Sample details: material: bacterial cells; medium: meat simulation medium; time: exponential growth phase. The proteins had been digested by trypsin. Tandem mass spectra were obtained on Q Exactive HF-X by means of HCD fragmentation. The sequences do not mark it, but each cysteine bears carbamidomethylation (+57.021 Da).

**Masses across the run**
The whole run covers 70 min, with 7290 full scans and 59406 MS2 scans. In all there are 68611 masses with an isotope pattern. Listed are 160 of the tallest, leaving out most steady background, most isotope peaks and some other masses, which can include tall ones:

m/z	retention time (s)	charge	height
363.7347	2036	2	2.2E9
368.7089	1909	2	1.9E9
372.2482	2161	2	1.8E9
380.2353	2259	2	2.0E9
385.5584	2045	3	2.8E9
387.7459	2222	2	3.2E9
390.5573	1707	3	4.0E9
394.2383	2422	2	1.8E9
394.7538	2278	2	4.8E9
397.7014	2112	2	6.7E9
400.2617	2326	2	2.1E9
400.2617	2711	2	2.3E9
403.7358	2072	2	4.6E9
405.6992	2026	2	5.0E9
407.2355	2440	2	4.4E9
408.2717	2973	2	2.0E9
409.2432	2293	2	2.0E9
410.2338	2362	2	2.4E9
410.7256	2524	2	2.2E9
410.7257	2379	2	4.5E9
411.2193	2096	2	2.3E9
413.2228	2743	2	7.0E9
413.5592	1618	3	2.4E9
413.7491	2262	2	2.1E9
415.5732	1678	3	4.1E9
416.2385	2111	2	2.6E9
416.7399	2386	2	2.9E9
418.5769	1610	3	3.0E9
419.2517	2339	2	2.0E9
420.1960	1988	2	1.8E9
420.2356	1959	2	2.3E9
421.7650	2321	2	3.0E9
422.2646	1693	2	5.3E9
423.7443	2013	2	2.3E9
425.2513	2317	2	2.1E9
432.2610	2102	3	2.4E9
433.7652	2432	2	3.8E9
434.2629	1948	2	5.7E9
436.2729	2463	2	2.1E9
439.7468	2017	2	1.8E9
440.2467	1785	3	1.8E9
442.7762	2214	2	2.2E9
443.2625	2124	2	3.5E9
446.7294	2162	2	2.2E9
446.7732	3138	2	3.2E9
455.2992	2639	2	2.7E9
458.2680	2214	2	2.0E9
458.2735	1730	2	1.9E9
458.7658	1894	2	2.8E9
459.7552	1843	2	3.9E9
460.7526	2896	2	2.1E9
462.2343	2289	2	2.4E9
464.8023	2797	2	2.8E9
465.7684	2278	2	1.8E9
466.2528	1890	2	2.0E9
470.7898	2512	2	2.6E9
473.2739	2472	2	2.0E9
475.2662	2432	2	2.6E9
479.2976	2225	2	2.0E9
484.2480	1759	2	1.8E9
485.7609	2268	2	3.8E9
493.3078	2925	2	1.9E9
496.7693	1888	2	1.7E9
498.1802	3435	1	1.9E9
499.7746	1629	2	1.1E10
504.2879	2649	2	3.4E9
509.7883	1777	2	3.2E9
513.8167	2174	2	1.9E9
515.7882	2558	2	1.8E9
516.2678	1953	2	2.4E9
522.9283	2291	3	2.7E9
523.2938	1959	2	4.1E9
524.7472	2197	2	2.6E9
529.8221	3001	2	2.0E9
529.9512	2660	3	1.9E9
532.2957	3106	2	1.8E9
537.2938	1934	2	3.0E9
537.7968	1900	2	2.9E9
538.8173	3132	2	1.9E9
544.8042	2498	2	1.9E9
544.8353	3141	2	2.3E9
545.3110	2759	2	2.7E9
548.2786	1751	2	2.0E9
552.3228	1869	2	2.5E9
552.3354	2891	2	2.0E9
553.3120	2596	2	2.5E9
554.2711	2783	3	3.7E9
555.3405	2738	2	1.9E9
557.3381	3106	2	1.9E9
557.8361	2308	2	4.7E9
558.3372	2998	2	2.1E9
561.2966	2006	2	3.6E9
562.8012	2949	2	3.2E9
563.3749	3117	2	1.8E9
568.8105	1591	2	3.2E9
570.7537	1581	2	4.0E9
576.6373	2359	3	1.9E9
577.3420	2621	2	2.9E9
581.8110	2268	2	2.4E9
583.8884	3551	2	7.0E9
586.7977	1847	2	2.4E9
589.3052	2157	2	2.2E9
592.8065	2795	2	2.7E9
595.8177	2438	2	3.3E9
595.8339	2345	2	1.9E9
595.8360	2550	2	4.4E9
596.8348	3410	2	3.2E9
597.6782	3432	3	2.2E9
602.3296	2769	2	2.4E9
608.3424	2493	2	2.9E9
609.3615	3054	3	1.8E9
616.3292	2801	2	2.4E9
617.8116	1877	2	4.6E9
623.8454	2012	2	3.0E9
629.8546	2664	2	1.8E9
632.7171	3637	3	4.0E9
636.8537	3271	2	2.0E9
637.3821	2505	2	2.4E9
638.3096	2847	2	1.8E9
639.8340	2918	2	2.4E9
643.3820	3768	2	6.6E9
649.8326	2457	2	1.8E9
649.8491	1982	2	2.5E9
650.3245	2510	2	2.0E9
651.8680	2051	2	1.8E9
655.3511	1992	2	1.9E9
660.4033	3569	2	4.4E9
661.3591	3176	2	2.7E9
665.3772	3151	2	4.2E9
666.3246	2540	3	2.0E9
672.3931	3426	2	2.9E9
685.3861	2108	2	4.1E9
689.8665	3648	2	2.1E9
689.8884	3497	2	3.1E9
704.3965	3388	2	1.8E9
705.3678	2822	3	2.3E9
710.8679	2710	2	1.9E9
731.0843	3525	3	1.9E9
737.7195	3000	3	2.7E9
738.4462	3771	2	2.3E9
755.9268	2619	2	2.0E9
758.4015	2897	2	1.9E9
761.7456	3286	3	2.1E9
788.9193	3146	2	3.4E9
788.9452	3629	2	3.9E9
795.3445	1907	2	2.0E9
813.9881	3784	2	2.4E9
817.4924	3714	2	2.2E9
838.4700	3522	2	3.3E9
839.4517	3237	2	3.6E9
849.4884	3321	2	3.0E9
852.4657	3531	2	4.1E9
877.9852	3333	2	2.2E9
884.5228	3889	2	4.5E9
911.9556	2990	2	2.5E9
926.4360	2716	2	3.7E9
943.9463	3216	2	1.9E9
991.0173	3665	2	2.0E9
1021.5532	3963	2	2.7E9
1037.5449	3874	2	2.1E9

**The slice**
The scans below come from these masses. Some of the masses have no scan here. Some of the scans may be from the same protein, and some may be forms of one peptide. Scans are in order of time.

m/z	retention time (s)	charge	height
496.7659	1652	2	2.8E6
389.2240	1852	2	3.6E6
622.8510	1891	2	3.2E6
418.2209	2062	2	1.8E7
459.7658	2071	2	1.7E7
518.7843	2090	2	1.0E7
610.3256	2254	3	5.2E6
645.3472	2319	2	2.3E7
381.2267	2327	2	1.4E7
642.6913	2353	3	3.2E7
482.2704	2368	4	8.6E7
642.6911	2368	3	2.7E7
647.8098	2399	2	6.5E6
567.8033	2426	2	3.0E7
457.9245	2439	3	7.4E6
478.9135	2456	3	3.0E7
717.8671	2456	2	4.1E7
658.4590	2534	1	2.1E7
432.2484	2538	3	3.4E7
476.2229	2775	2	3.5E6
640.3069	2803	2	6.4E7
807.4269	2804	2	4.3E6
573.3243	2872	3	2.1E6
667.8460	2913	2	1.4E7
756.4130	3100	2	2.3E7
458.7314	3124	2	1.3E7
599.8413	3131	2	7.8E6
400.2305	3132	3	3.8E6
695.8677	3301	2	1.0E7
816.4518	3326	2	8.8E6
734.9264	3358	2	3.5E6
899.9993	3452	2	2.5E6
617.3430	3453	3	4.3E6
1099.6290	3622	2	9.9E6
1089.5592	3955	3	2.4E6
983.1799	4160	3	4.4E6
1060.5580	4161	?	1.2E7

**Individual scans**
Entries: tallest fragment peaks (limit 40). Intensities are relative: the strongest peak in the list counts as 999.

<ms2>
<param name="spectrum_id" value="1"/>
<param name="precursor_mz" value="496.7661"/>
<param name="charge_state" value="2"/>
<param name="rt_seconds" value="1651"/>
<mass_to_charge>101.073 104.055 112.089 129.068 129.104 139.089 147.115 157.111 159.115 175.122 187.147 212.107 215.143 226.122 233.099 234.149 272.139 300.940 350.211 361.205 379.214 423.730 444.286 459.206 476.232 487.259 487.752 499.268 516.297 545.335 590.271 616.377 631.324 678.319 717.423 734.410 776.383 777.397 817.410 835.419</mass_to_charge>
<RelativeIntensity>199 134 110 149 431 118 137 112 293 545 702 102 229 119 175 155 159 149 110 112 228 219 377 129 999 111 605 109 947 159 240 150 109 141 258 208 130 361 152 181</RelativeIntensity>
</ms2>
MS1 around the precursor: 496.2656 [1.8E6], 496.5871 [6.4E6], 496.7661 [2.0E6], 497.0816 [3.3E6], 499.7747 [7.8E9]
Likeliest peptide: GAM[Oxidation]TATPLSK (prob. 99%)
Protein: Phosphate acyltransferase (plsX, A0A1D2LY31)
Peak assignments:
147.115	y1
234.149	y2
444.286	y4
545.335	y5
616.377	y6
717.423	y7
129.068	b2
129.104	y1-H2O
350.211	y7-H2O^2
423.730	y8-H2O^2
212.107	b3-CH4SO
101.073	a2
487.752	precursor-H2O^2
104.055	immonium M

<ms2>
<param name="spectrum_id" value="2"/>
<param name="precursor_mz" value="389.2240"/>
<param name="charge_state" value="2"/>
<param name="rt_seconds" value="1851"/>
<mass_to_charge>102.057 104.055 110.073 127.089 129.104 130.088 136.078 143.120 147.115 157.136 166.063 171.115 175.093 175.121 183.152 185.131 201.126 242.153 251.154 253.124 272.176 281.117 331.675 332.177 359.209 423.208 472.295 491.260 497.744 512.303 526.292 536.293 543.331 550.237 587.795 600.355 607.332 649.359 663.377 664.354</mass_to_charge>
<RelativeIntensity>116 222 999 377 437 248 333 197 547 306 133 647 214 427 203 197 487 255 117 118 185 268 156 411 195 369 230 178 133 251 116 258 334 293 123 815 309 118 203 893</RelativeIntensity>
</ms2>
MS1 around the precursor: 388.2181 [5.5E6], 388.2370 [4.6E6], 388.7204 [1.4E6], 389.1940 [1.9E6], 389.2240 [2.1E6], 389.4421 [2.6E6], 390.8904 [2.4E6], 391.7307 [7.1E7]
Likeliest peptide: LGALTM[Oxidation]R (prob. 99%)
Protein: Phosphate acyltransferase (plsX, A0A1D2LY31)
Peak assignments:
175.121	y1
423.208	y3
536.293	y4
607.332	y5
664.354	y6
171.115	b2
242.153	b3
359.209	y3-CH4SO
472.295	y4-CH4SO
543.331	y5-CH4SO
600.355	y6-CH4SO
143.120	a2
104.055	immonium M

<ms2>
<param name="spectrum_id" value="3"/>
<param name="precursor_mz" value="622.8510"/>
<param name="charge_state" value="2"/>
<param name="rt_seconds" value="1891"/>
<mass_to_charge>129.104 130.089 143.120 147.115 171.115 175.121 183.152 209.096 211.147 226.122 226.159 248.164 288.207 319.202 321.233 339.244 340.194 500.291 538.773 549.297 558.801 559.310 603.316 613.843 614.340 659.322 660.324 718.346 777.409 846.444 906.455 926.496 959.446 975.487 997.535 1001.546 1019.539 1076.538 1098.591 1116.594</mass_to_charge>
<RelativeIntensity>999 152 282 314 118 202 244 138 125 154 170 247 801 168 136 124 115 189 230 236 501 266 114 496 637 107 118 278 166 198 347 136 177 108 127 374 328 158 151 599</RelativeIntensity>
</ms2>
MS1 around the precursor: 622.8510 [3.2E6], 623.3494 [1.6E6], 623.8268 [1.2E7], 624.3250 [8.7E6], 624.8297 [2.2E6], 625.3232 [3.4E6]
Likeliest peptide: KPIEIDTEATK (prob. 99%)
Protein: Putative transcriptional regulator (NifA/NtrC family), LevR (BTBSAS_40058, A0A1D2KTN0)
Peak assignments:
147.115	y1
248.164	y2
319.202	y3
549.297	y5
777.409	y7
906.455	y8
1019.539	y9
1116.594	y10
558.801	y10^2
226.159	b2
339.244	b3
926.496	b8
997.535	b9
1098.591	b10
129.104	y1-H2O
130.089	y1-NH3
321.233	b3-H2O
340.194	b6-NH3^2
613.843	precursor-H2O^2
614.340	precursor-NH3^2
183.152	int(PI-CO)
211.147	int(PI)

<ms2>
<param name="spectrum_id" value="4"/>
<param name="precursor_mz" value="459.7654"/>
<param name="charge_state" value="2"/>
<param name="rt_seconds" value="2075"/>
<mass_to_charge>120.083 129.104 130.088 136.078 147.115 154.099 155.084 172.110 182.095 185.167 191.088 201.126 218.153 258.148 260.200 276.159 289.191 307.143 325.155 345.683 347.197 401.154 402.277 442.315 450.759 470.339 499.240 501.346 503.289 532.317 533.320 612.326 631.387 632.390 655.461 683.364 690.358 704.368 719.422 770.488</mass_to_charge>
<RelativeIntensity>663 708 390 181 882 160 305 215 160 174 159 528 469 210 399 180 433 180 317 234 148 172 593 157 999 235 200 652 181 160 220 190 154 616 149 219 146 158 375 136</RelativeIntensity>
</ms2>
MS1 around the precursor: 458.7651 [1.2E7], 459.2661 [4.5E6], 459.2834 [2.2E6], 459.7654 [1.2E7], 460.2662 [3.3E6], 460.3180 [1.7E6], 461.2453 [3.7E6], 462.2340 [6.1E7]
Likeliest peptide: QASMVLAAK (prob. 99%)
Protein: Phosphate acyltransferase (plsX, A0A1D2LY31)
Peak assignments:
147.115	y1
218.153	y2
289.191	y3
402.277	y4
501.346	y5
632.390	y6
719.422	y7
129.104	y1-H2O
130.088	y1-NH3
201.126	y2-NH3
182.095	b2-H2O
401.154	b4-NH3
499.240	b5-H2O
612.326	b6-H2O
683.364	b7-H2O
172.110	a2
450.759	precursor-H2O^2

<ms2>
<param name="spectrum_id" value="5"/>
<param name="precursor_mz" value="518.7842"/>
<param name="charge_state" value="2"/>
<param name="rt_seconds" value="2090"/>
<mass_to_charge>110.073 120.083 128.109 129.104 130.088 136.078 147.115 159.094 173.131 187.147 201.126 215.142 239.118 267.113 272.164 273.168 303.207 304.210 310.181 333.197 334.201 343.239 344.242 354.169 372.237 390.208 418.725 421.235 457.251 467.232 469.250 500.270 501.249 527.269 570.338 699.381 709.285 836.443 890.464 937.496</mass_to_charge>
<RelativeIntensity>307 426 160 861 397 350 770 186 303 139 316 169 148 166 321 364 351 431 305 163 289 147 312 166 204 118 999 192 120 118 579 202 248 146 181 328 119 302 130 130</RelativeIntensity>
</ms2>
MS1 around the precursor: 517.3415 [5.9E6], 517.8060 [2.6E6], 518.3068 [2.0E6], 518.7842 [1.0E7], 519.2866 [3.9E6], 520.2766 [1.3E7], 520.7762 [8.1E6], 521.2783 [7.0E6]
Likeliest peptide: VTHELFYK (prob. 99%)
Protein: DNA-binding response regulator (CNY62_10000, A0A1D2LZ62)
Peak assignments:
147.115	y1
310.181	y2
457.251	y3
570.338	y4
699.381	y5
836.443	y6
418.725	y6^2
937.496	y7
469.250	y7^2
201.126	b2
467.232	b4
129.104	y1-H2O
130.088	y1-NH3
173.131	a2
239.118	int(TH)
267.113	int(HE)
390.208	int(ELF)
527.269	int(HELF)
110.073	immonium H
120.083	immonium F
136.078	immonium Y

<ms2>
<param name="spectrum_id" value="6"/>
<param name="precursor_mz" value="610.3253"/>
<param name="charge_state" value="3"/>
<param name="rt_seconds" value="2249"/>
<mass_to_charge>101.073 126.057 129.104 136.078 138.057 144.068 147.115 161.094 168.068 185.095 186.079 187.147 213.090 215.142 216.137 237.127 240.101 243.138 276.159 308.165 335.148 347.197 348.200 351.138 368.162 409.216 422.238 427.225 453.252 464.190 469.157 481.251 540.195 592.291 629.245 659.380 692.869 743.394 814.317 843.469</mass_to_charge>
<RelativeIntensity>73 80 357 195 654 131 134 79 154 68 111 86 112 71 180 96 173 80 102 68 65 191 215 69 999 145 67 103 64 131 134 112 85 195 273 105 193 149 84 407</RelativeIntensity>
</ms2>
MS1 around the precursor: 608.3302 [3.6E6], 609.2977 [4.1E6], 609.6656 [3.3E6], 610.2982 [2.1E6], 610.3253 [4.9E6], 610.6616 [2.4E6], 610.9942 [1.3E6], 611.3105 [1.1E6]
Likeliest peptide: ETLTYYSKPSPSQLSK (prob. 90%)
Protein: Putative transcriptional regulator (NifA/NtrC family), LevR (BTBSAS_40058, A0A1D2KTN0)
Peak assignments:
147.115	y1
659.380	y6
843.469	y8
422.238	y8^2
692.869	y12^2
743.394	y13^2
129.104	y1-H2O
216.137	y2-H2O
213.090	b2-H2O
427.225	b4-H2O
101.073	immonium Q
136.078	immonium Y

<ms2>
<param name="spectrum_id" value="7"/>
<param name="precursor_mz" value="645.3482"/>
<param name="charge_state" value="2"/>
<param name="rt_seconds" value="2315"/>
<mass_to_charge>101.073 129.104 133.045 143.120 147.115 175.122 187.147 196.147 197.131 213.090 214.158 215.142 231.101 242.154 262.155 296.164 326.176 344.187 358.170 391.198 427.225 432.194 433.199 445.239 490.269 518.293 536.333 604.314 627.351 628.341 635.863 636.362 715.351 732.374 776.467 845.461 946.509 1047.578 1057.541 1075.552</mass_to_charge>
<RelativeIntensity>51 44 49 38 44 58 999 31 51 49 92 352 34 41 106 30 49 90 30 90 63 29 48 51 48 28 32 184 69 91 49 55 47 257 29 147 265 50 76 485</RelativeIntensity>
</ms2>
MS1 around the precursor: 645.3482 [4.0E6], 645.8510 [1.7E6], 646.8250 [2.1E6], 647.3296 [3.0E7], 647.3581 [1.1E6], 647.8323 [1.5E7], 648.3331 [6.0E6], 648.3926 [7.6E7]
Likeliest peptide: TIETLQNVESR (prob. 99%)
Protein: Farnesyl diphosphate synthase (CNY62_09560, A0A1D2JWQ9)
Peak assignments:
175.122	y1
262.155	y2
391.198	y3
490.269	y4
604.314	y5
732.374	y6
845.461	y7
946.509	y8
1075.552	y9
215.142	b2
344.187	b3
445.239	b4
715.351	y6-NH3
1057.541	y9-H2O
197.131	b2-H2O
326.176	b3-H2O
427.225	b4-H2O
187.147	a2
213.090	int(ET-H2O)
214.158	int(LQ-CO)
231.101	int(ET)
242.154	int(LQ)
101.073	immonium Q

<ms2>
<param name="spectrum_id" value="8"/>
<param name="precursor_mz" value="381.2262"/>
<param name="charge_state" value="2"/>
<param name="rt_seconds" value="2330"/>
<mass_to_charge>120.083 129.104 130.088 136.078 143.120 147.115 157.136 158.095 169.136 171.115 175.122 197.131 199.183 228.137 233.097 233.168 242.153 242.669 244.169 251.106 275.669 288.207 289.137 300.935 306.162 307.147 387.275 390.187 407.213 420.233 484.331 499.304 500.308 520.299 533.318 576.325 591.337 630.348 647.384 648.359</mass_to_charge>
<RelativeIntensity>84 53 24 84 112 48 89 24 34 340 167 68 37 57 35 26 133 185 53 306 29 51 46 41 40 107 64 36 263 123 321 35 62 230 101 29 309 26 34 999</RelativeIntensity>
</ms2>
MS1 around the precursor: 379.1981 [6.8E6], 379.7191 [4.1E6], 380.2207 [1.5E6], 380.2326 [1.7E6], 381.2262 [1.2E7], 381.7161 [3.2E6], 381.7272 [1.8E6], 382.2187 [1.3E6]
Compared with scan 2, the neutral mass is about 16.00 Da lighter. The peaks in common include that scan's b2, b3 and y1. Shifted by that mass: that scan's y3 to 407.213, y4 to 520.299, y5 to 591.337, y6 to 648.359.
Likeliest peptide: LGALTMR (prob. 99%)
Protein: Phosphate acyltransferase (plsX, A0A1D2LY31)
Peak assignments:
175.122	y1
306.162	y2
407.213	y3
520.299	y4
591.337	y5
648.359	y6
171.115	b2
242.153	b3
158.095	y1-NH3
289.137	y2-NH3
390.187	y3-NH3
630.348	y6-H2O
143.120	a2
233.097	int(TM)

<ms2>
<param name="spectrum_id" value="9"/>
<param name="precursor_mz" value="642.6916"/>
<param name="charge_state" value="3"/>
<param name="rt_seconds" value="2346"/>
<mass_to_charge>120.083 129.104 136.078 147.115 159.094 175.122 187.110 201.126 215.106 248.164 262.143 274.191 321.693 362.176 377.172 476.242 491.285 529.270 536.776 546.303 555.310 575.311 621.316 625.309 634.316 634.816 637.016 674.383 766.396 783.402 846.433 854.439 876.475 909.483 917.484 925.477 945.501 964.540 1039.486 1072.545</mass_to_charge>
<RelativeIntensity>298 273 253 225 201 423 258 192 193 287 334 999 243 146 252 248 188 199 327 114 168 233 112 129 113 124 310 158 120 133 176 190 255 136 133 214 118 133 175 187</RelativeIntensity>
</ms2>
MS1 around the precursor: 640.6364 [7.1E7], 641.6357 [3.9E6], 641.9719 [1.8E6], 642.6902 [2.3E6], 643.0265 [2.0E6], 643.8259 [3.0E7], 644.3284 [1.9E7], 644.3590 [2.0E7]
Likeliest peptide: RVGGANYQVPIEVRPDR (prob. 90%)
Protein: Small ribosomal subunit protein uS7 (rpsG, A0A1D2LJ94)
Peak assignments:
175.122	y1
321.693	y5^2
491.285	y8^2
555.310	b6
846.433	b8
945.501	b9
876.475	b16^2
964.540	y8-NH3
120.083	b2-NH3^2
637.016	precursor-NH3^3
136.078	immonium Y

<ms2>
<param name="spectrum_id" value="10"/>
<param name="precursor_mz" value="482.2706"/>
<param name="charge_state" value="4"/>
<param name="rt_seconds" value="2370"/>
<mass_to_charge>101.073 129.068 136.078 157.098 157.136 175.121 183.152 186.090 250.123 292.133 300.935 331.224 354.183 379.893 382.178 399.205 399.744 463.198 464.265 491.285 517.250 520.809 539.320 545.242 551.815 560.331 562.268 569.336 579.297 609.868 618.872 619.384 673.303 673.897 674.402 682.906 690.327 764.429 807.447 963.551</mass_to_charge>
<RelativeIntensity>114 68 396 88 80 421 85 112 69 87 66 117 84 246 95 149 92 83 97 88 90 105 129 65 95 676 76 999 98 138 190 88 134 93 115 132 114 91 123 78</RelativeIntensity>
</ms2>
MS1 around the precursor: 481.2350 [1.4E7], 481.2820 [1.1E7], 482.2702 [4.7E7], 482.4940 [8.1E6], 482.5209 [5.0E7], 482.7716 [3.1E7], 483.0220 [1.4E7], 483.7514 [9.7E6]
Likeliest peptide: VGGANYQVPIEVRPDRR (prob. 99%)
Protein: Small ribosomal subunit protein uS7 (rpsG, A0A1D2LJ94)
Peak assignments:
175.121	y1
331.224	y2
399.744	y6^2
464.265	y7^2
520.809	y8^2
569.336	y9^2
379.893	y9^3
618.872	y10^2
682.906	y11^2
764.429	y12^2
157.098	b2
399.205	b5
562.268	b6
690.327	b7
560.331	y9-H2O^2
609.868	y10-H2O^2
673.897	y11-H2O^2
382.178	b5-NH3
545.242	b6-NH3
673.303	b7-NH3
129.068	int(GA)
186.090	int(AN)
292.133	int(YQ)
101.073	immonium Q
136.078	immonium Y
674.402	y11-H2O^2 isotope

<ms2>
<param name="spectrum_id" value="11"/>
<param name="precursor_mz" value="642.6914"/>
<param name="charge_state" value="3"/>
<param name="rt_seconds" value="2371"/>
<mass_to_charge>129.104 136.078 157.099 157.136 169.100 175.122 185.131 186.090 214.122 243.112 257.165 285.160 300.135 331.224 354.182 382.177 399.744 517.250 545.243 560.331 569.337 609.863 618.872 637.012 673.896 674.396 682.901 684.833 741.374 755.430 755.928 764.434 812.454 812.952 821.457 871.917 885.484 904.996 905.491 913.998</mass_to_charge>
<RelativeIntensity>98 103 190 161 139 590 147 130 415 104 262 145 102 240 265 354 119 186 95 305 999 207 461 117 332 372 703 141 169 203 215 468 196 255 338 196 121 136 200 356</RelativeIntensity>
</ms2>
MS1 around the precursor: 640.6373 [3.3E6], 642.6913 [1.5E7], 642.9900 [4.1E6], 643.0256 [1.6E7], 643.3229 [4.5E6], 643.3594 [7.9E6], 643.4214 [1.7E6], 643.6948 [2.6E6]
Same neutral mass as scan 10, at another charge and at about the same time. Shared peaks include scan 10's b2, y1, y2, y6^2, y9^2, y10^2, y11^2 and y12^2.
Likeliest peptide: VGGANYQVPIEVRPDRR (prob. 99%)
Protein: Small ribosomal subunit protein uS7 (rpsG, A0A1D2LJ94)
Peak assignments:
175.122	y1
331.224	y2
399.744	y6^2
569.337	y9^2
618.872	y10^2
682.901	y11^2
764.434	y12^2
821.457	y13^2
885.484	y15^2
913.998	y16^2
157.099	b2
214.122	b3
285.160	b4
560.331	y9-H2O^2
609.863	y10-H2O^2
673.896	y11-H2O^2
755.430	y12-H2O^2
755.928	y12-NH3^2
812.454	y13-H2O^2
904.996	y16-H2O^2
905.491	y16-NH3^2
382.177	b5-NH3
545.243	b6-NH3
129.104	a2
257.165	a4
637.012	precursor-NH3^3
186.090	int(AN)
243.112	int(GAN)
300.135	int(GGAN)
136.078	immonium Y
674.396	y11-H2O^2 isotope
812.952	y13-H2O^2 isotope

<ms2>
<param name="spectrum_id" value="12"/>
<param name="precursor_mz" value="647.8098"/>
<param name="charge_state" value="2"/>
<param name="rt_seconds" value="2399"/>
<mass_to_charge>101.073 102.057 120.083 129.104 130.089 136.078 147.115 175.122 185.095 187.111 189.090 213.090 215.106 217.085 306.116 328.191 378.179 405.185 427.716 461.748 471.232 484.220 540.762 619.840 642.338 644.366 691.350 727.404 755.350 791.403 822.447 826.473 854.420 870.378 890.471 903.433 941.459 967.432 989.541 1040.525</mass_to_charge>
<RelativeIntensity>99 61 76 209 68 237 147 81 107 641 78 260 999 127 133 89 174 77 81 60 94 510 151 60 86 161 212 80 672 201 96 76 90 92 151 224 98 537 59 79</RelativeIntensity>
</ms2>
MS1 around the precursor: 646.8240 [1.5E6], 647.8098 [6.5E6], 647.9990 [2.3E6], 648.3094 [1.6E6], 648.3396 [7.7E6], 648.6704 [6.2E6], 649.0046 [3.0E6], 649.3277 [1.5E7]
Likeliest peptide: DVLPDPM[Oxidation]YNSK (prob. 99%)
Protein: Small ribosomal subunit protein uS7 (rpsG, A0A1D2LJ94)
Peak assignments:
147.115	y1
755.350	y6
378.179	y6^2
870.378	y7
967.432	y8
484.220	y8^2
540.762	y9^2
215.106	b2
328.191	b3
129.104	y1-H2O
130.089	y1-NH3
691.350	y6-CH4SO
903.433	y8-CH4SO
187.111	a2
185.095	int(PD-CO)
213.090	int(PD)
136.078	immonium Y

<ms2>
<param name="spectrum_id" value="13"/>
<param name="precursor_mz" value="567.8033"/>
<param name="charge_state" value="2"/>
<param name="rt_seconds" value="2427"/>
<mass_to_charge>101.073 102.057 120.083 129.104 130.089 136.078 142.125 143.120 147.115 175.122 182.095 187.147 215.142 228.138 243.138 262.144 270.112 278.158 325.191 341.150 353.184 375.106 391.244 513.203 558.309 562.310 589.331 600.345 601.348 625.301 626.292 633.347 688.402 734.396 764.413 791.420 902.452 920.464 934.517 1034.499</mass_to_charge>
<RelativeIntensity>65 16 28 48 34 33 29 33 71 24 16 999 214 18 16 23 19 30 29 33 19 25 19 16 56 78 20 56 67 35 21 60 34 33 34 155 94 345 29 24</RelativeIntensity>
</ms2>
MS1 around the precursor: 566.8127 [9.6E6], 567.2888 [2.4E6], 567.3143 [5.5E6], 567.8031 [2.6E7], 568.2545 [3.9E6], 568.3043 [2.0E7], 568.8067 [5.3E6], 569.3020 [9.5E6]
Likeliest peptide: TIEGTAGNLMK (prob. 99%)
Protein: Phosphate acyltransferase (plsX, A0A1D2LY31)
Peak assignments:
147.115	y1
278.158	y2
391.244	y3
562.310	y5
633.347	y6
734.396	y7
791.420	y8
920.464	y9
215.142	b2
129.104	y1-H2O
130.089	y1-NH3
902.452	y9-H2O
187.147	a2
228.138	int(NL)
243.138	int(IE)
102.057	immonium E

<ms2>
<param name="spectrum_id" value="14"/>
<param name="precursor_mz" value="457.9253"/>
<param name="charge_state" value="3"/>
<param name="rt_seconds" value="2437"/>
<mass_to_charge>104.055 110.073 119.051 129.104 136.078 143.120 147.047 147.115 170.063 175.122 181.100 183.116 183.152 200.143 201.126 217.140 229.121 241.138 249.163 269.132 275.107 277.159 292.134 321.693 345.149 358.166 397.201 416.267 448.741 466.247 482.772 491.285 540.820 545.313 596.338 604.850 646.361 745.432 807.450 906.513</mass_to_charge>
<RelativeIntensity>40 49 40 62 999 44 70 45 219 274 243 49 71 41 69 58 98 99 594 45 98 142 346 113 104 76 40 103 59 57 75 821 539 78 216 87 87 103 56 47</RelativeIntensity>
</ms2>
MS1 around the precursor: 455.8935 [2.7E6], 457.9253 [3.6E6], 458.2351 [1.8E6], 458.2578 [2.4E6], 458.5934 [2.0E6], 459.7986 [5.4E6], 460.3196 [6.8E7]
Relative to scan 9, this peptide measures about 554.30 Da lighter. Shared peaks include scan 9's y1, y5^2 and y8^2. Shifted by that mass: that scan's b8 to 292.134 (b2 here).
Likeliest peptide: YQVPIEVRPDR (prob. 99%)
Protein: Small ribosomal subunit protein uS7 (rpsG, A0A1D2LJ94)
Peak assignments:
175.122	y1
321.693	y5^2
491.285	y8^2
540.820	y9^2
604.850	y10^2
292.134	b2
482.772	y8-NH3^2
596.338	y10-NH3^2
275.107	b2-NH3
201.126	int(EV-CO)
229.121	int(EV)
136.078	immonium Y

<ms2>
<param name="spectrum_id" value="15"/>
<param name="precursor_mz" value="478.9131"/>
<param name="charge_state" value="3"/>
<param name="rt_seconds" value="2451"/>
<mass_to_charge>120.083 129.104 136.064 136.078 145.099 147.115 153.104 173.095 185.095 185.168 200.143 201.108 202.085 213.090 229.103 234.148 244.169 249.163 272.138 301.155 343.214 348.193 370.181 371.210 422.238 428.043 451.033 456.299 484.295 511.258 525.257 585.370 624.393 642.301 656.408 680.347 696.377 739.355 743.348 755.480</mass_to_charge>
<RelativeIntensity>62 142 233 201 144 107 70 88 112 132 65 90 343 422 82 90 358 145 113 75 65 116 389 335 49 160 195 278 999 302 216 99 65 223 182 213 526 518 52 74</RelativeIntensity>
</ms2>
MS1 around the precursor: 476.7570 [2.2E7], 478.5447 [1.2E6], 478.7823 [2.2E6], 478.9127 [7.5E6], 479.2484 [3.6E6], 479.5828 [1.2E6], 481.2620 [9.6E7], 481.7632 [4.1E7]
Likeliest peptide: RDVLPDPMYNSK (prob. 99%)
Protein: Small ribosomal subunit protein uS7 (rpsG, A0A1D2LJ94)
Peak assignments:
147.115	y1
234.148	y2
348.193	y3
511.258	y4
642.301	y5
739.355	y6
370.181	y6^2
272.138	b2
371.210	b3
484.295	b4
696.377	b6
129.104	y1-H2O
343.214	a3
456.299	a4
185.095	int(PD-CO)
201.108	int(PM-CO)
202.085	int(NS)
213.090	int(PD)
229.103	int(PM)
136.078	immonium Y

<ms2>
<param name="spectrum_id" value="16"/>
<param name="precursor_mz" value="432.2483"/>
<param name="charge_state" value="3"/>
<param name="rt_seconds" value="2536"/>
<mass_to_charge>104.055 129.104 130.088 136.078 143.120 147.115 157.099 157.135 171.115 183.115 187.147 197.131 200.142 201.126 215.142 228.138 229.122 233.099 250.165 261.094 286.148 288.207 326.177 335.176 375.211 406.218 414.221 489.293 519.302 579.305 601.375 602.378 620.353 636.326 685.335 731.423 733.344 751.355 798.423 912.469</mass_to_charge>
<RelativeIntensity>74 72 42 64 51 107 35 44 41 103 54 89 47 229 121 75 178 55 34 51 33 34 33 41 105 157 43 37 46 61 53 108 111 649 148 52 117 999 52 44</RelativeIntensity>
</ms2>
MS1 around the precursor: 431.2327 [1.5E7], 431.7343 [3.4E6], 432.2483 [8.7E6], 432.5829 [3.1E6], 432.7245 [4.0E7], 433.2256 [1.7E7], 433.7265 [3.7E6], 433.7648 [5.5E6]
Likeliest peptide: VGLLNIGTEHNK (prob. 90%)
Protein: Phosphate acyltransferase (plsX, A0A1D2LY31)
Peak assignments:
147.115	y1
685.335	y6
798.423	y7
912.469	y8
157.099	b2
130.088	y1-NH3
129.104	a2

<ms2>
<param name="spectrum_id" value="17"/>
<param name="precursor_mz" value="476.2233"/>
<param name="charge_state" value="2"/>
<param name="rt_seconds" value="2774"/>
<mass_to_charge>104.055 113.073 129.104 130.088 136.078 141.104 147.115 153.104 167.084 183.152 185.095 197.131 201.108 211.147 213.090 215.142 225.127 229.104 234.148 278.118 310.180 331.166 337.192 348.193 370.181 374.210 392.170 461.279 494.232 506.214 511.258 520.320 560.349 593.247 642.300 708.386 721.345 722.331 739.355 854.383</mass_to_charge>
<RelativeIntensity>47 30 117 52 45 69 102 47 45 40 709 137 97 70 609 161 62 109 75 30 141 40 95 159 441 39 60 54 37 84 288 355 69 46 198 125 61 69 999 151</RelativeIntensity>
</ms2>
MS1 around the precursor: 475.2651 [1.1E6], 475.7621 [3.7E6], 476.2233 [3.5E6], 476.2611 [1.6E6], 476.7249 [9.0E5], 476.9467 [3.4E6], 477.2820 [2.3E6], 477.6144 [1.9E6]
Compared with scan 15, this peptide measures about 483.29 Da lighter. The peaks in common include scan 15's y1, y2, y3, y4, y5, y6 and y6^2. Shifted by that mass: that scan's b6 to 213.090 (b2 here).
Likeliest peptide: PDPMYNSK (prob. 99%)
Protein: Small ribosomal subunit protein uS7 (rpsG, A0A1D2LJ94)
Peak assignments:
147.115	y1
234.148	y2
348.193	y3
511.258	y4
642.300	y5
739.355	y6
370.181	y6^2
854.383	y7
213.090	b2
129.104	y1-H2O
130.088	y1-NH3
331.166	y3-NH3
494.232	y4-NH3
721.345	y6-H2O
722.331	y6-NH3
185.095	a2
201.108	int(PM-CO)
229.104	int(PM)
278.118	int(YN)
392.170	int(PMY)
506.214	int(PMYN)
593.247	int(PMYNS)
104.055	immonium M
136.078	immonium Y

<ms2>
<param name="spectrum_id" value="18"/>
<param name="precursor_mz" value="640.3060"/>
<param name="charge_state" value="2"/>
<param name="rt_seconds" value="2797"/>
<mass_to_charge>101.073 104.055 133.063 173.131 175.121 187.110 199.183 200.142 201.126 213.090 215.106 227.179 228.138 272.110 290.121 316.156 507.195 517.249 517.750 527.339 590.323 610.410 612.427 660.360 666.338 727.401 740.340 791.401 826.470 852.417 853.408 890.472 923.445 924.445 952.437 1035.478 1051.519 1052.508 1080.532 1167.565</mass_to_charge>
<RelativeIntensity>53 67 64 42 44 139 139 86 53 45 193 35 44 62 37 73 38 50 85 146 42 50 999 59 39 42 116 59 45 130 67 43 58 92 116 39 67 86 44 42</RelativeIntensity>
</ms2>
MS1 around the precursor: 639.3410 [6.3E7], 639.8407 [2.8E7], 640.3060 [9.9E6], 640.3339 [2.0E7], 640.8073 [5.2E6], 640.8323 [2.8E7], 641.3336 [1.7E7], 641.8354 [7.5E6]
Likeliest peptide: not identified

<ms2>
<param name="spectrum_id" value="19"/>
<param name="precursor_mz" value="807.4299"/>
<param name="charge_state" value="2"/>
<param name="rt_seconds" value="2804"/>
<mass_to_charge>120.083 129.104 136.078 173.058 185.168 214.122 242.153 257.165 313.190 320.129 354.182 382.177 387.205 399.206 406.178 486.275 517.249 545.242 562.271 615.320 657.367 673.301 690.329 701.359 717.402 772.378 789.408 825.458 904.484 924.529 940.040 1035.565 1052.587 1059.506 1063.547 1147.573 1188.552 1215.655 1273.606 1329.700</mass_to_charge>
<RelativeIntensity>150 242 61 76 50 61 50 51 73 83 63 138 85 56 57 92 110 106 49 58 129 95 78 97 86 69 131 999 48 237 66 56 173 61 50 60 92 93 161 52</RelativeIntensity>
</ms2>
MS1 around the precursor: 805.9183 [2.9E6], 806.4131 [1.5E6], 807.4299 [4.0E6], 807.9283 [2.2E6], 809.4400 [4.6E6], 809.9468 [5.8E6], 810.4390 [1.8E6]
Relative to scan 10, this peptide measures about 312.21 Da lighter. Shared peaks include scan 10's b5, b6 and b7.
Likeliest peptide: VGGANYQVPIEVRPD (prob. 99%)
Protein: Small ribosomal subunit protein uS7 (rpsG, A0A1D2LJ94)
Peak assignments:
387.205	y3
486.275	y4
615.320	y5
825.458	y7
924.529	y8
1052.587	y9
1215.655	y10
1329.700	y11
214.122	b3
399.206	b5
562.271	b6
690.329	b7
789.408	b8
1035.565	y9-NH3
382.177	b5-NH3
545.242	b6-NH3
673.301	b7-NH3
772.378	b8-NH3
129.104	a2
406.178	int(NYQ)
136.078	immonium Y

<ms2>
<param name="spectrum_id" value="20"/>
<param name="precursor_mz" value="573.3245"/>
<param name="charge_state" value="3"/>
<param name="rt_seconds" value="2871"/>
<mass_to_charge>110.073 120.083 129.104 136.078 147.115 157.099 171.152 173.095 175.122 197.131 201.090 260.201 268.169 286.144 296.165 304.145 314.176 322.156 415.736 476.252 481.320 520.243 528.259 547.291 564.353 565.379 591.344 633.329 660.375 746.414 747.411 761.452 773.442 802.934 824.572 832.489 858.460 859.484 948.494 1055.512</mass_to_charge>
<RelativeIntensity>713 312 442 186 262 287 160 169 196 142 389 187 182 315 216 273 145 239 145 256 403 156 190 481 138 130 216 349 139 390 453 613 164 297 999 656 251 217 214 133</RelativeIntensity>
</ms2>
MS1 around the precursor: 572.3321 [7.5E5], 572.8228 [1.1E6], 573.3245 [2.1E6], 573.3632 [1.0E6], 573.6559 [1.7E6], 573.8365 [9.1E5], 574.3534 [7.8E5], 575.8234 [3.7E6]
Likeliest peptide: IN[Deamidated]GRPVGYLSLATAER (prob. 90%)
Protein: Putative transcriptional regulator (NifA/NtrC family), LevR (BTBSAS_40058, A0A1D2KTN0)
Peak assignments:
175.122	y1
476.252	y4
547.291	y5
660.375	y6
747.411	y7
802.934	y15^2
286.144	b3
858.460	b8
136.078	immonium Y

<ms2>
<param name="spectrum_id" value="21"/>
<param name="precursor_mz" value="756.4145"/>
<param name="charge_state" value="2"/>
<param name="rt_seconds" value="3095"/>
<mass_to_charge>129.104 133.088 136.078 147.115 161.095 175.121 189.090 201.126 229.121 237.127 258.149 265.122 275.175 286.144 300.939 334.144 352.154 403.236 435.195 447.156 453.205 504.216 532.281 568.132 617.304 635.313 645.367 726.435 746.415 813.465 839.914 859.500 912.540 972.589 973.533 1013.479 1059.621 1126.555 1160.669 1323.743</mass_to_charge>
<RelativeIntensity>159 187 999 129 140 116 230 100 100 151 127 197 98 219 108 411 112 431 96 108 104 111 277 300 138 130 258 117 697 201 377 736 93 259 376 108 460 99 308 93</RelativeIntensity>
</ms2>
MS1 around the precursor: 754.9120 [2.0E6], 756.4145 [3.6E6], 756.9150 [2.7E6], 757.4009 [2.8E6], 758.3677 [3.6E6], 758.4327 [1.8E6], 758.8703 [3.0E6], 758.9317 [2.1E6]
Likeliest peptide: STYTSLLTLEGAQK (prob. 99%)
Protein: Farnesyl diphosphate synthase (CNY62_09560, A0A1D2JWQ9)
Peak assignments:
147.115	y1
275.175	y2
403.236	y4
532.281	y5
645.367	y6
746.415	y7
859.500	y8
972.589	y9
1059.621	y10
1160.669	y11
1323.743	y12
189.090	b2
352.154	b3
453.205	b4
129.104	y1-H2O
258.149	y2-NH3
334.144	b3-H2O
435.195	b4-H2O
635.313	b6-H2O
161.095	a2
201.126	int(SL)
237.127	int(TY-CO)
265.122	int(TY)
136.078	immonium Y

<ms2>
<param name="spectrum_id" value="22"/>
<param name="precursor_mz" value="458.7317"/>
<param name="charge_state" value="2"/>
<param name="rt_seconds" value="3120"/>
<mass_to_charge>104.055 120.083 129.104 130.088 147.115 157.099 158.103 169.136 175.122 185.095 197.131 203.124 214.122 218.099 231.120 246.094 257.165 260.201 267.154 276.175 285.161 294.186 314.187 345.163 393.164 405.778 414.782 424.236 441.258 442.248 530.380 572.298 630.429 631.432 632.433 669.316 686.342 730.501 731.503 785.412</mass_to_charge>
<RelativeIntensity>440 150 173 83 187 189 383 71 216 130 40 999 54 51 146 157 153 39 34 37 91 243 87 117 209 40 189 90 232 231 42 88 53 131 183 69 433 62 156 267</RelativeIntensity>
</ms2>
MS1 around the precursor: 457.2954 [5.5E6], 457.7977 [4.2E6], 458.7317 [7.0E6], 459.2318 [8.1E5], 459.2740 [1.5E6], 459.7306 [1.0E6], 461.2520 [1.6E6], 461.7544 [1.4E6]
Likeliest peptide: MVNMFFK (prob. 99%)
Protein: DNA-binding response regulator (CNY62_10000, A0A1D2LZ62)
Peak assignments:
147.115	y1
294.186	y2
441.258	y3
572.298	y4
686.342	y5
785.412	y6
231.120	b2
345.163	b3
129.104	y1-H2O
130.088	y1-NH3
276.175	y2-H2O
669.316	y5-NH3
203.124	a2
214.122	int(VN)
218.099	int(NM-CO)
246.094	int(NM)
393.164	int(NMF)
104.055	immonium M
120.083	immonium F

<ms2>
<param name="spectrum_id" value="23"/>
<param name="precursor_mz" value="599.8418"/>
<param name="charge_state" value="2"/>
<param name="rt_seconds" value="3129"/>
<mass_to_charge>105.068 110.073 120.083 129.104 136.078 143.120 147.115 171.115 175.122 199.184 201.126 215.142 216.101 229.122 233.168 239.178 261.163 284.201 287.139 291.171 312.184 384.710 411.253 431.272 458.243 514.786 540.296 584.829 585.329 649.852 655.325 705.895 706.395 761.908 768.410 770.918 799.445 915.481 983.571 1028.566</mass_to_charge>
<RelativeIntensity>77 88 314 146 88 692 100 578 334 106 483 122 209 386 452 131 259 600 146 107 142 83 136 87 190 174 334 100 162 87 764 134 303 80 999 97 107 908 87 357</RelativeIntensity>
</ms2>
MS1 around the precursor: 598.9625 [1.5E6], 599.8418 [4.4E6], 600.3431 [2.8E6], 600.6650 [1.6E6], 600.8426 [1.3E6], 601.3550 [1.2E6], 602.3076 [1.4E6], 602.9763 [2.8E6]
Likeliest peptide: GILFLDEVHR (prob. 99%)
Protein: Putative transcriptional regulator (NifA/NtrC family), LevR (BTBSAS_40058, A0A1D2KTN0)
Peak assignments:
175.122	y1
312.184	y2
411.253	y3
540.296	y4
655.325	y5
768.410	y6
384.710	y6^2
915.481	y7
458.243	y7^2
1028.566	y8
514.786	y8^2
171.115	b2
284.201	b3
431.272	b4
143.120	a2
201.126	int(LD-CO)
229.122	int(LD)
233.168	int(LF-CO)
261.163	int(LF)
110.073	immonium H
120.083	immonium F

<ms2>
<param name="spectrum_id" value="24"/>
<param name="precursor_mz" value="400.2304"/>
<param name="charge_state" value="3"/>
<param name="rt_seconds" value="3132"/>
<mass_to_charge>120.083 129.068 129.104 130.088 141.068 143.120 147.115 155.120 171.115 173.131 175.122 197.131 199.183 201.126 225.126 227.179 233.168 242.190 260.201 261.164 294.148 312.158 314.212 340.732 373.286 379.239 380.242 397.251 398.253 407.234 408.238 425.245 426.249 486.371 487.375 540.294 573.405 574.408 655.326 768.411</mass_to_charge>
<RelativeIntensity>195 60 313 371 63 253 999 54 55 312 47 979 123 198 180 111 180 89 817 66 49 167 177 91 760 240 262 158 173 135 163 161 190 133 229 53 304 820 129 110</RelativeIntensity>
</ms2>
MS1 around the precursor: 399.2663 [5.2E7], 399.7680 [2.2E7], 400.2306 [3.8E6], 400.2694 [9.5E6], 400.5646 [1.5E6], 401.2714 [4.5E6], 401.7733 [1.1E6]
Same neutral mass as scan 23, in a different charge state and at about the same time. Recurring here: scan 23's b2, y1, y4, y5 and y6.
Likeliest peptide: GILFLDEVHR (prob. 90%)
Protein: Putative transcriptional regulator (NifA/NtrC family), LevR (BTBSAS_40058, A0A1D2KTN0)
Peak assignments:
175.122	y1
540.294	y4
655.326	y5
768.411	y6
171.115	b2
143.120	a2
120.083	immonium F

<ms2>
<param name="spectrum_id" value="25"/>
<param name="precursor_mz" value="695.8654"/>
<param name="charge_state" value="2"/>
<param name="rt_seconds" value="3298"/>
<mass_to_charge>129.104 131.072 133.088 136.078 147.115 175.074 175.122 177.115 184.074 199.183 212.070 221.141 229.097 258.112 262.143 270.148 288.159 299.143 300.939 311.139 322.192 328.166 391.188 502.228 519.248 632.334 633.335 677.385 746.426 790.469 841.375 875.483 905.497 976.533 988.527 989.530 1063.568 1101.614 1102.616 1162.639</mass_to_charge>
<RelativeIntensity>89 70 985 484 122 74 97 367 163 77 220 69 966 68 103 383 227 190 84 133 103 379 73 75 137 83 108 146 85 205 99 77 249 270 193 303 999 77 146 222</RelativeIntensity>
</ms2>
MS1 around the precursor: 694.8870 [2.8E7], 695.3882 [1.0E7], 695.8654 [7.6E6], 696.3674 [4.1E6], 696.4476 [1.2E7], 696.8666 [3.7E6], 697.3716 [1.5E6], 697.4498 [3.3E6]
Likeliest peptide: NNVSADLNQLFR (prob. 99%)
Protein: Putative transcriptional regulator (NifA/NtrC family), LevR (BTBSAS_40058, A0A1D2KTN0)
Peak assignments:
175.122	y1
322.192	y2
677.385	y5
790.469	y6
905.497	y7
976.533	y8
1063.568	y9
1162.639	y10
229.097	b2
328.166	b3
212.070	b2-NH3
311.139	b3-NH3

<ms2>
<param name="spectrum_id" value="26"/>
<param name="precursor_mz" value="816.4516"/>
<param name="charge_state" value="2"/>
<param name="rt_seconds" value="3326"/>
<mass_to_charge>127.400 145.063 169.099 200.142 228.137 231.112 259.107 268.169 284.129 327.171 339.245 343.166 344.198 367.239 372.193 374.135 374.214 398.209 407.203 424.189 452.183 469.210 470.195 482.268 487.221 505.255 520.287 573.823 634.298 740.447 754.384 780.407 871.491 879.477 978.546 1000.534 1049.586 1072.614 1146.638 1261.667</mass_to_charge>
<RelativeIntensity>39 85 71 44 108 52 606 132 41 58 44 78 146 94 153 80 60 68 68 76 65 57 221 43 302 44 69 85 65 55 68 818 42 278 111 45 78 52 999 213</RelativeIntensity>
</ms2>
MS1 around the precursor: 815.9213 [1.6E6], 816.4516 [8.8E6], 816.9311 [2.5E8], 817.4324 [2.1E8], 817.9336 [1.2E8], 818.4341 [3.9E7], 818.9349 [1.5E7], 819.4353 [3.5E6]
Likeliest peptide: TIDMVSTPTVLEAVR (prob. 60%)
Protein: Putative transcriptional regulator (NifA/NtrC family), LevR (BTBSAS_40058, A0A1D2KTN0), if the peptide is right
Peak assignments:
1072.614	y10

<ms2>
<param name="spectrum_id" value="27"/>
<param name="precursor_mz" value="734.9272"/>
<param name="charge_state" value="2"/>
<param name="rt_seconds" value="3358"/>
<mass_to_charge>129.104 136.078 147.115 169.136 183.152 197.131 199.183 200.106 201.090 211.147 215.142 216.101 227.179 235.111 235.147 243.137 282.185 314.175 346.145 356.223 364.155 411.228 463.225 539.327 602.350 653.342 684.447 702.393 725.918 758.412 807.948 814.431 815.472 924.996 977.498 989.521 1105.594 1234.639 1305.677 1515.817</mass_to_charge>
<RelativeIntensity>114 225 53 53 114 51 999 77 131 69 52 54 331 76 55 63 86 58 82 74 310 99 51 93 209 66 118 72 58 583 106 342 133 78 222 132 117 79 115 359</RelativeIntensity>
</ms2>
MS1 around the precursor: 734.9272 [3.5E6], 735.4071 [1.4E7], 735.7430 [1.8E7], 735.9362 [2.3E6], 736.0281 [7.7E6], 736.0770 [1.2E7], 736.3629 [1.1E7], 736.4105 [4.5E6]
Likeliest peptide: QAINNIMPVLEVK (prob. 25%)
Protein: Small ribosomal subunit protein uS7 (rpsG, A0A1D2LJ94), if the peptide is right
Peak assignments:
147.115	y1
815.472	y7
200.106	b2
1305.677	b12-NH3
725.918	precursor-H2O^2

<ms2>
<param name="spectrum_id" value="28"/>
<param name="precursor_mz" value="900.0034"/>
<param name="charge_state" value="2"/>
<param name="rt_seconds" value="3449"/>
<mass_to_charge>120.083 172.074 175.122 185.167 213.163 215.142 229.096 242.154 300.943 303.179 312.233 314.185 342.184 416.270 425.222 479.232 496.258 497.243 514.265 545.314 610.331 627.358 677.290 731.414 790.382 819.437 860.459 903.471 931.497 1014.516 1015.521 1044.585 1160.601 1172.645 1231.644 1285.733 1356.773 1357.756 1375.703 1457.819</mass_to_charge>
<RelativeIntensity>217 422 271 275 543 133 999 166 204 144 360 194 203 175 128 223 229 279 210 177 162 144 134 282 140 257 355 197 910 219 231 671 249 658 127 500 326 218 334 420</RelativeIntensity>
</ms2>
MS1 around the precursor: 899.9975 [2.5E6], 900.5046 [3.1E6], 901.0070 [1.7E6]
Likeliest peptide: NGGITALQIAESVEIQR (prob. 99%)
Protein: Putative transcriptional regulator (NifA/NtrC family), LevR (BTBSAS_40058, A0A1D2KTN0)
Peak assignments:
175.122	y1
303.179	y2
416.270	y3
545.314	y4
731.414	y6
860.459	y7
931.497	y8
1044.585	y9
1172.645	y10
1285.733	y11
1356.773	y12
1457.819	y13
172.074	b2
229.096	b3
342.184	b4
514.265	b6
627.358	b7
425.222	b5-H2O
496.258	b6-H2O
497.243	b6-NH3
610.331	b7-NH3
314.185	a4
215.142	int(IT)
242.154	int(LQ)

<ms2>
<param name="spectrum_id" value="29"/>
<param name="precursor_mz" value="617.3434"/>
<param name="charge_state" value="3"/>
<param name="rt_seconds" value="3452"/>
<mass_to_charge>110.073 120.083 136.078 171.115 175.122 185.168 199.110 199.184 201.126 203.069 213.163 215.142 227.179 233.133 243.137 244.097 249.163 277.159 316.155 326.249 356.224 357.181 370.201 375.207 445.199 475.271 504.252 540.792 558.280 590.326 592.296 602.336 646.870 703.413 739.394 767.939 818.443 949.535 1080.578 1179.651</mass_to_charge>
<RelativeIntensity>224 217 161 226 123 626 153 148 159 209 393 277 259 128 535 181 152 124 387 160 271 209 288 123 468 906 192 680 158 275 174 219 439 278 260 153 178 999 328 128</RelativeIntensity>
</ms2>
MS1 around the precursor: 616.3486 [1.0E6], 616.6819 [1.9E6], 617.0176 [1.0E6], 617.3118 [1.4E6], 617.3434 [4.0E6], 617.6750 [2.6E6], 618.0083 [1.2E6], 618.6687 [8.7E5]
Likeliest peptide: SDIEILVMPLHEVAQR (prob. 99%)
Protein: Putative transcriptional regulator (NifA/NtrC family), LevR (BTBSAS_40058, A0A1D2KTN0)
Peak assignments:
175.122	y1
602.336	y5
739.394	y6
370.201	y6^2
949.535	y8
475.271	y8^2
1080.578	y9
540.792	y9^2
1179.651	y10
590.326	y10^2
646.870	y11^2
703.413	y12^2
767.939	y13^2
203.069	b2
316.155	b3
445.199	b4
558.280	b5
171.115	int(VA)
185.168	int(LV-CO)
199.184	int(IL-CO)
213.163	int(LV)
215.142	int(IE-CO)
227.179	int(IL)
243.137	int(IE)
326.249	int(ILV)
356.224	int(IEI)
110.073	immonium H

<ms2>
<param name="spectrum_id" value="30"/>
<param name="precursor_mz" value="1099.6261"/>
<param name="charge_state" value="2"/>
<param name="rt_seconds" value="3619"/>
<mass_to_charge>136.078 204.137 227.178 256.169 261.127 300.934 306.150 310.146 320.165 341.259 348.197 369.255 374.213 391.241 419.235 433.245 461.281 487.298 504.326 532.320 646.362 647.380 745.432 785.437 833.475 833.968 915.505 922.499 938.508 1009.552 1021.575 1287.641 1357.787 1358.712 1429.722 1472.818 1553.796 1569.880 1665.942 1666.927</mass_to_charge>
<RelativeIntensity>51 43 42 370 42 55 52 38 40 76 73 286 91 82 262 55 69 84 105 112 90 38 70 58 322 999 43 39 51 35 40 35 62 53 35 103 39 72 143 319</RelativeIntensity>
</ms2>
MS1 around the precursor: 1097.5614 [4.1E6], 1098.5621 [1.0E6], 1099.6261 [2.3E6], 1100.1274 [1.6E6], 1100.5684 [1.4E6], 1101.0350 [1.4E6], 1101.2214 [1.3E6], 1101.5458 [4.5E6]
Likeliest peptide: AAILYPPN[Deamidated]GLDTLIVGQTGVGK (prob. 90%)
Protein: Putative transcriptional regulator (NifA/NtrC family), LevR (BTBSAS_40058, A0A1D2KTN0)
Peak assignments:
204.137	y2
461.281	y5
646.362	y7
745.432	y8
1357.787	y14
1472.818	y15
1569.880	y16
785.437	y16^2
1666.927	y17
833.968	y17^2
915.505	y18^2
256.169	b3
369.255	b4
532.320	b5
341.259	a4
504.326	a5
227.178	int(IL)
261.127	int(YP)
310.146	int(PPN[Deamidated])
374.213	int(LYP)
487.298	int(ILYP)
136.078	immonium Y

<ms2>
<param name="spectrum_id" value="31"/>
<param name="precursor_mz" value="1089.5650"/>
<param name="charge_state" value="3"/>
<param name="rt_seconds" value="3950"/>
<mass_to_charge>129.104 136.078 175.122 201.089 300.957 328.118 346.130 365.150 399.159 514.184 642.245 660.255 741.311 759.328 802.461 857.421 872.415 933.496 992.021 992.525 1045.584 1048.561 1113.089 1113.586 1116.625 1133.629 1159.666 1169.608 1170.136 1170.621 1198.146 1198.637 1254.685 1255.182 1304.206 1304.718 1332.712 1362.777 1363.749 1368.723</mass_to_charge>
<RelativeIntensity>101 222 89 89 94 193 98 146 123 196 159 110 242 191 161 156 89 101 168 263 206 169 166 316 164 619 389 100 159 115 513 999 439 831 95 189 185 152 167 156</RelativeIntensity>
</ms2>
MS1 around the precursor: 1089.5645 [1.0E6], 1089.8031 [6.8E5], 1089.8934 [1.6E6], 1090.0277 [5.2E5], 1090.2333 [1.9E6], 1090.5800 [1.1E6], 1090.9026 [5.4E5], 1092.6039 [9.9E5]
Likeliest peptide: ESEADQVLGLELGADDYVTKPFNALTLMAR (prob. 90%)
Protein: DNA-binding response regulator (CNY62_10000, A0A1D2LZ62)
Peak assignments:
175.122	y1
1133.629	y10
1362.777	y12
992.021	y18^2
1048.561	y19^2
1113.089	y20^2
1198.146	y22^2
1254.685	y23^2
1304.206	y24^2
346.130	b3
660.255	b6
759.328	b7
872.415	b8
328.118	b3-H2O
399.159	b4-H2O
514.184	b5-H2O
642.245	b6-H2O
741.311	b7-H2O
136.078	immonium Y
992.525	y18^2 isotope
1113.586	y20^2 isotope
1255.182	y23^2 isotope
1304.718	y24^2 isotope

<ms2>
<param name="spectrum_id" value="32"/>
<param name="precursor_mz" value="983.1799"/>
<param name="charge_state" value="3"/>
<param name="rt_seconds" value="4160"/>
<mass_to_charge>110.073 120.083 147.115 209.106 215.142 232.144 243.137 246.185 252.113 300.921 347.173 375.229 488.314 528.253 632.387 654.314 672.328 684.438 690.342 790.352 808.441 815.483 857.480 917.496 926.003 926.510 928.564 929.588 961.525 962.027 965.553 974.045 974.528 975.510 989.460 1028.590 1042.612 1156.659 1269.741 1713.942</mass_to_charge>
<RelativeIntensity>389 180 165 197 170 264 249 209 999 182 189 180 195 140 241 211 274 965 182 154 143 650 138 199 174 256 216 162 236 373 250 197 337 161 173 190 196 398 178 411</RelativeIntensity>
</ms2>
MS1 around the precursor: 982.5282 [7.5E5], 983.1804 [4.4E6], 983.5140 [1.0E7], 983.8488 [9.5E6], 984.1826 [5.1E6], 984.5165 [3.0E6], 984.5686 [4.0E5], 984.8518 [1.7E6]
Likeliest peptide: IESTTGTPAMEVFDQAINNIMPVLEVK (prob. 99%)
Protein: Small ribosomal subunit protein uS7 (rpsG, A0A1D2LJ94)
Peak assignments:
147.115	y1
246.185	y2
375.229	y3
488.314	y4
684.438	y6
815.483	y7
928.564	y8
1042.612	y9
1156.659	y10
1269.741	y11
243.137	b2
690.342	b7
672.328	b7-H2O
215.142	a2
528.253	int(PAMEV)
120.083	immonium F

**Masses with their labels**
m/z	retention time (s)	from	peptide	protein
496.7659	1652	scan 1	GAM[Oxidation]TATPLSK	plsX
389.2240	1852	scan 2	LGALTM[Oxidation]R	plsX
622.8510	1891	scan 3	KPIEIDTEATK	Putative transcriptional regulator (NifA/NtrC family), LevR (A0A1D2KTN0)
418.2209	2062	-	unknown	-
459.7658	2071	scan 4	QASMVLAAK	plsX
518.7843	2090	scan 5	VTHELFYK	DNA-binding response regulator (A0A1D2LZ62)
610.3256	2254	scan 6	ETLTYYSKPSPSQLSK	Putative transcriptional regulator (NifA/NtrC family), LevR (A0A1D2KTN0)
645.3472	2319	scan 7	TIETLQNVESR	Farnesyl diphosphate synthase (A0A1D2JWQ9)
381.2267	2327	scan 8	LGALTMR	plsX
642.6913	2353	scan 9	RVGGANYQVPIEVRPDR	rpsG
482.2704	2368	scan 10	VGGANYQVPIEVRPDRR	rpsG
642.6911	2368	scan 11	VGGANYQVPIEVRPDRR	rpsG
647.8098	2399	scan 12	DVLPDPM[Oxidation]YNSK	rpsG
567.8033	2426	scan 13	TIEGTAGNLMK	plsX
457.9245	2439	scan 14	YQVPIEVRPDR	rpsG
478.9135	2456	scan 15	RDVLPDPMYNSK	rpsG
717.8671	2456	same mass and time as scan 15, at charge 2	RDVLPDPMYNSK	rpsG
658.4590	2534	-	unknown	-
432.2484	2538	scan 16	VGLLNIGTEHNK	plsX
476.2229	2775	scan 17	PDPMYNSK	rpsG
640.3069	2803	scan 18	unknown	-
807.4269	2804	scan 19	VGGANYQVPIEVRPD	rpsG
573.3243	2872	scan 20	IN[Deamidated]GRPVGYLSLATAER	Putative transcriptional regulator (NifA/NtrC family), LevR (A0A1D2KTN0)
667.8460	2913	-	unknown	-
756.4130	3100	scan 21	STYTSLLTLEGAQK	Farnesyl diphosphate synthase (A0A1D2JWQ9)
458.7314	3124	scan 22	MVNMFFK	DNA-binding response regulator (A0A1D2LZ62)
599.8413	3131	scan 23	GILFLDEVHR	Putative transcriptional regulator (NifA/NtrC family), LevR (A0A1D2KTN0)
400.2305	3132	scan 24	GILFLDEVHR	Putative transcriptional regulator (NifA/NtrC family), LevR (A0A1D2KTN0)
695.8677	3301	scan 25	NNVSADLNQLFR	Putative transcriptional regulator (NifA/NtrC family), LevR (A0A1D2KTN0)
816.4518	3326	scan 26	TIDMVSTPTVLEAVR (uncertain)	Putative transcriptional regulator (NifA/NtrC family), LevR (A0A1D2KTN0), if the peptide is right
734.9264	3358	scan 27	QAINNIMPVLEVK (only a guess)	rpsG, if the peptide is right
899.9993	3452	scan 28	NGGITALQIAESVEIQR	Putative transcriptional regulator (NifA/NtrC family), LevR (A0A1D2KTN0)
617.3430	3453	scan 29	SDIEILVMPLHEVAQR	Putative transcriptional regulator (NifA/NtrC family), LevR (A0A1D2KTN0)
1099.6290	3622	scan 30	AAILYPPN[Deamidated]GLDTLIVGQTGVGK	Putative transcriptional regulator (NifA/NtrC family), LevR (A0A1D2KTN0)
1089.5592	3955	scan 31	ESEADQVLGLELGADDYVTKPFNALTLMAR	DNA-binding response regulator (A0A1D2LZ62)
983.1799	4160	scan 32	IESTTGTPAMEVFDQAINNIMPVLEVK	rpsG
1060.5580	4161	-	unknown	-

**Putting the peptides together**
- Scans 1, 2, 4, 8, 13 and 16: 5 peptides of Phosphate acyltransferase (plsX, A0A1D2LY31). These scans cover residues 76-84, 172-183, 233-243 and 247-263 of its 336 residues.
- Scans 3, 6, 20, 23, 24, 25, 28, 29 and 30: 8 peptides of Putative transcriptional regulator (NifA/NtrC family), LevR (BTBSAS_40058, A0A1D2KTN0). These scans cover residues 26-54, 61-76, 129-150, 217-226, 314-324, 753-768 and 890-905 of its 943 residues. Scan 26 may belong here too.
- Scans 5, 22 and 31: 3 peptides of DNA-binding response regulator (CNY62_10000, A0A1D2LZ62). These scans cover residues 15-21, 83-112 and 145-152 of its 232 residues.
- Scans 7 and 21: 2 peptides of Farnesyl diphosphate synthase (CNY62_09560, A0A1D2JWQ9). These scans cover residues 21-31 and 245-258 of its 293 residues.
- Scans 9, 10, 11, 12, 14, 15, 17, 19 and 32: 8 peptides of Small ribosomal subunit protein uS7 (rpsG, A0A1D2LJ94). These scans cover residues 10-21, 50-76 and 79-96 of its 156 residues. Scan 27 may belong here too.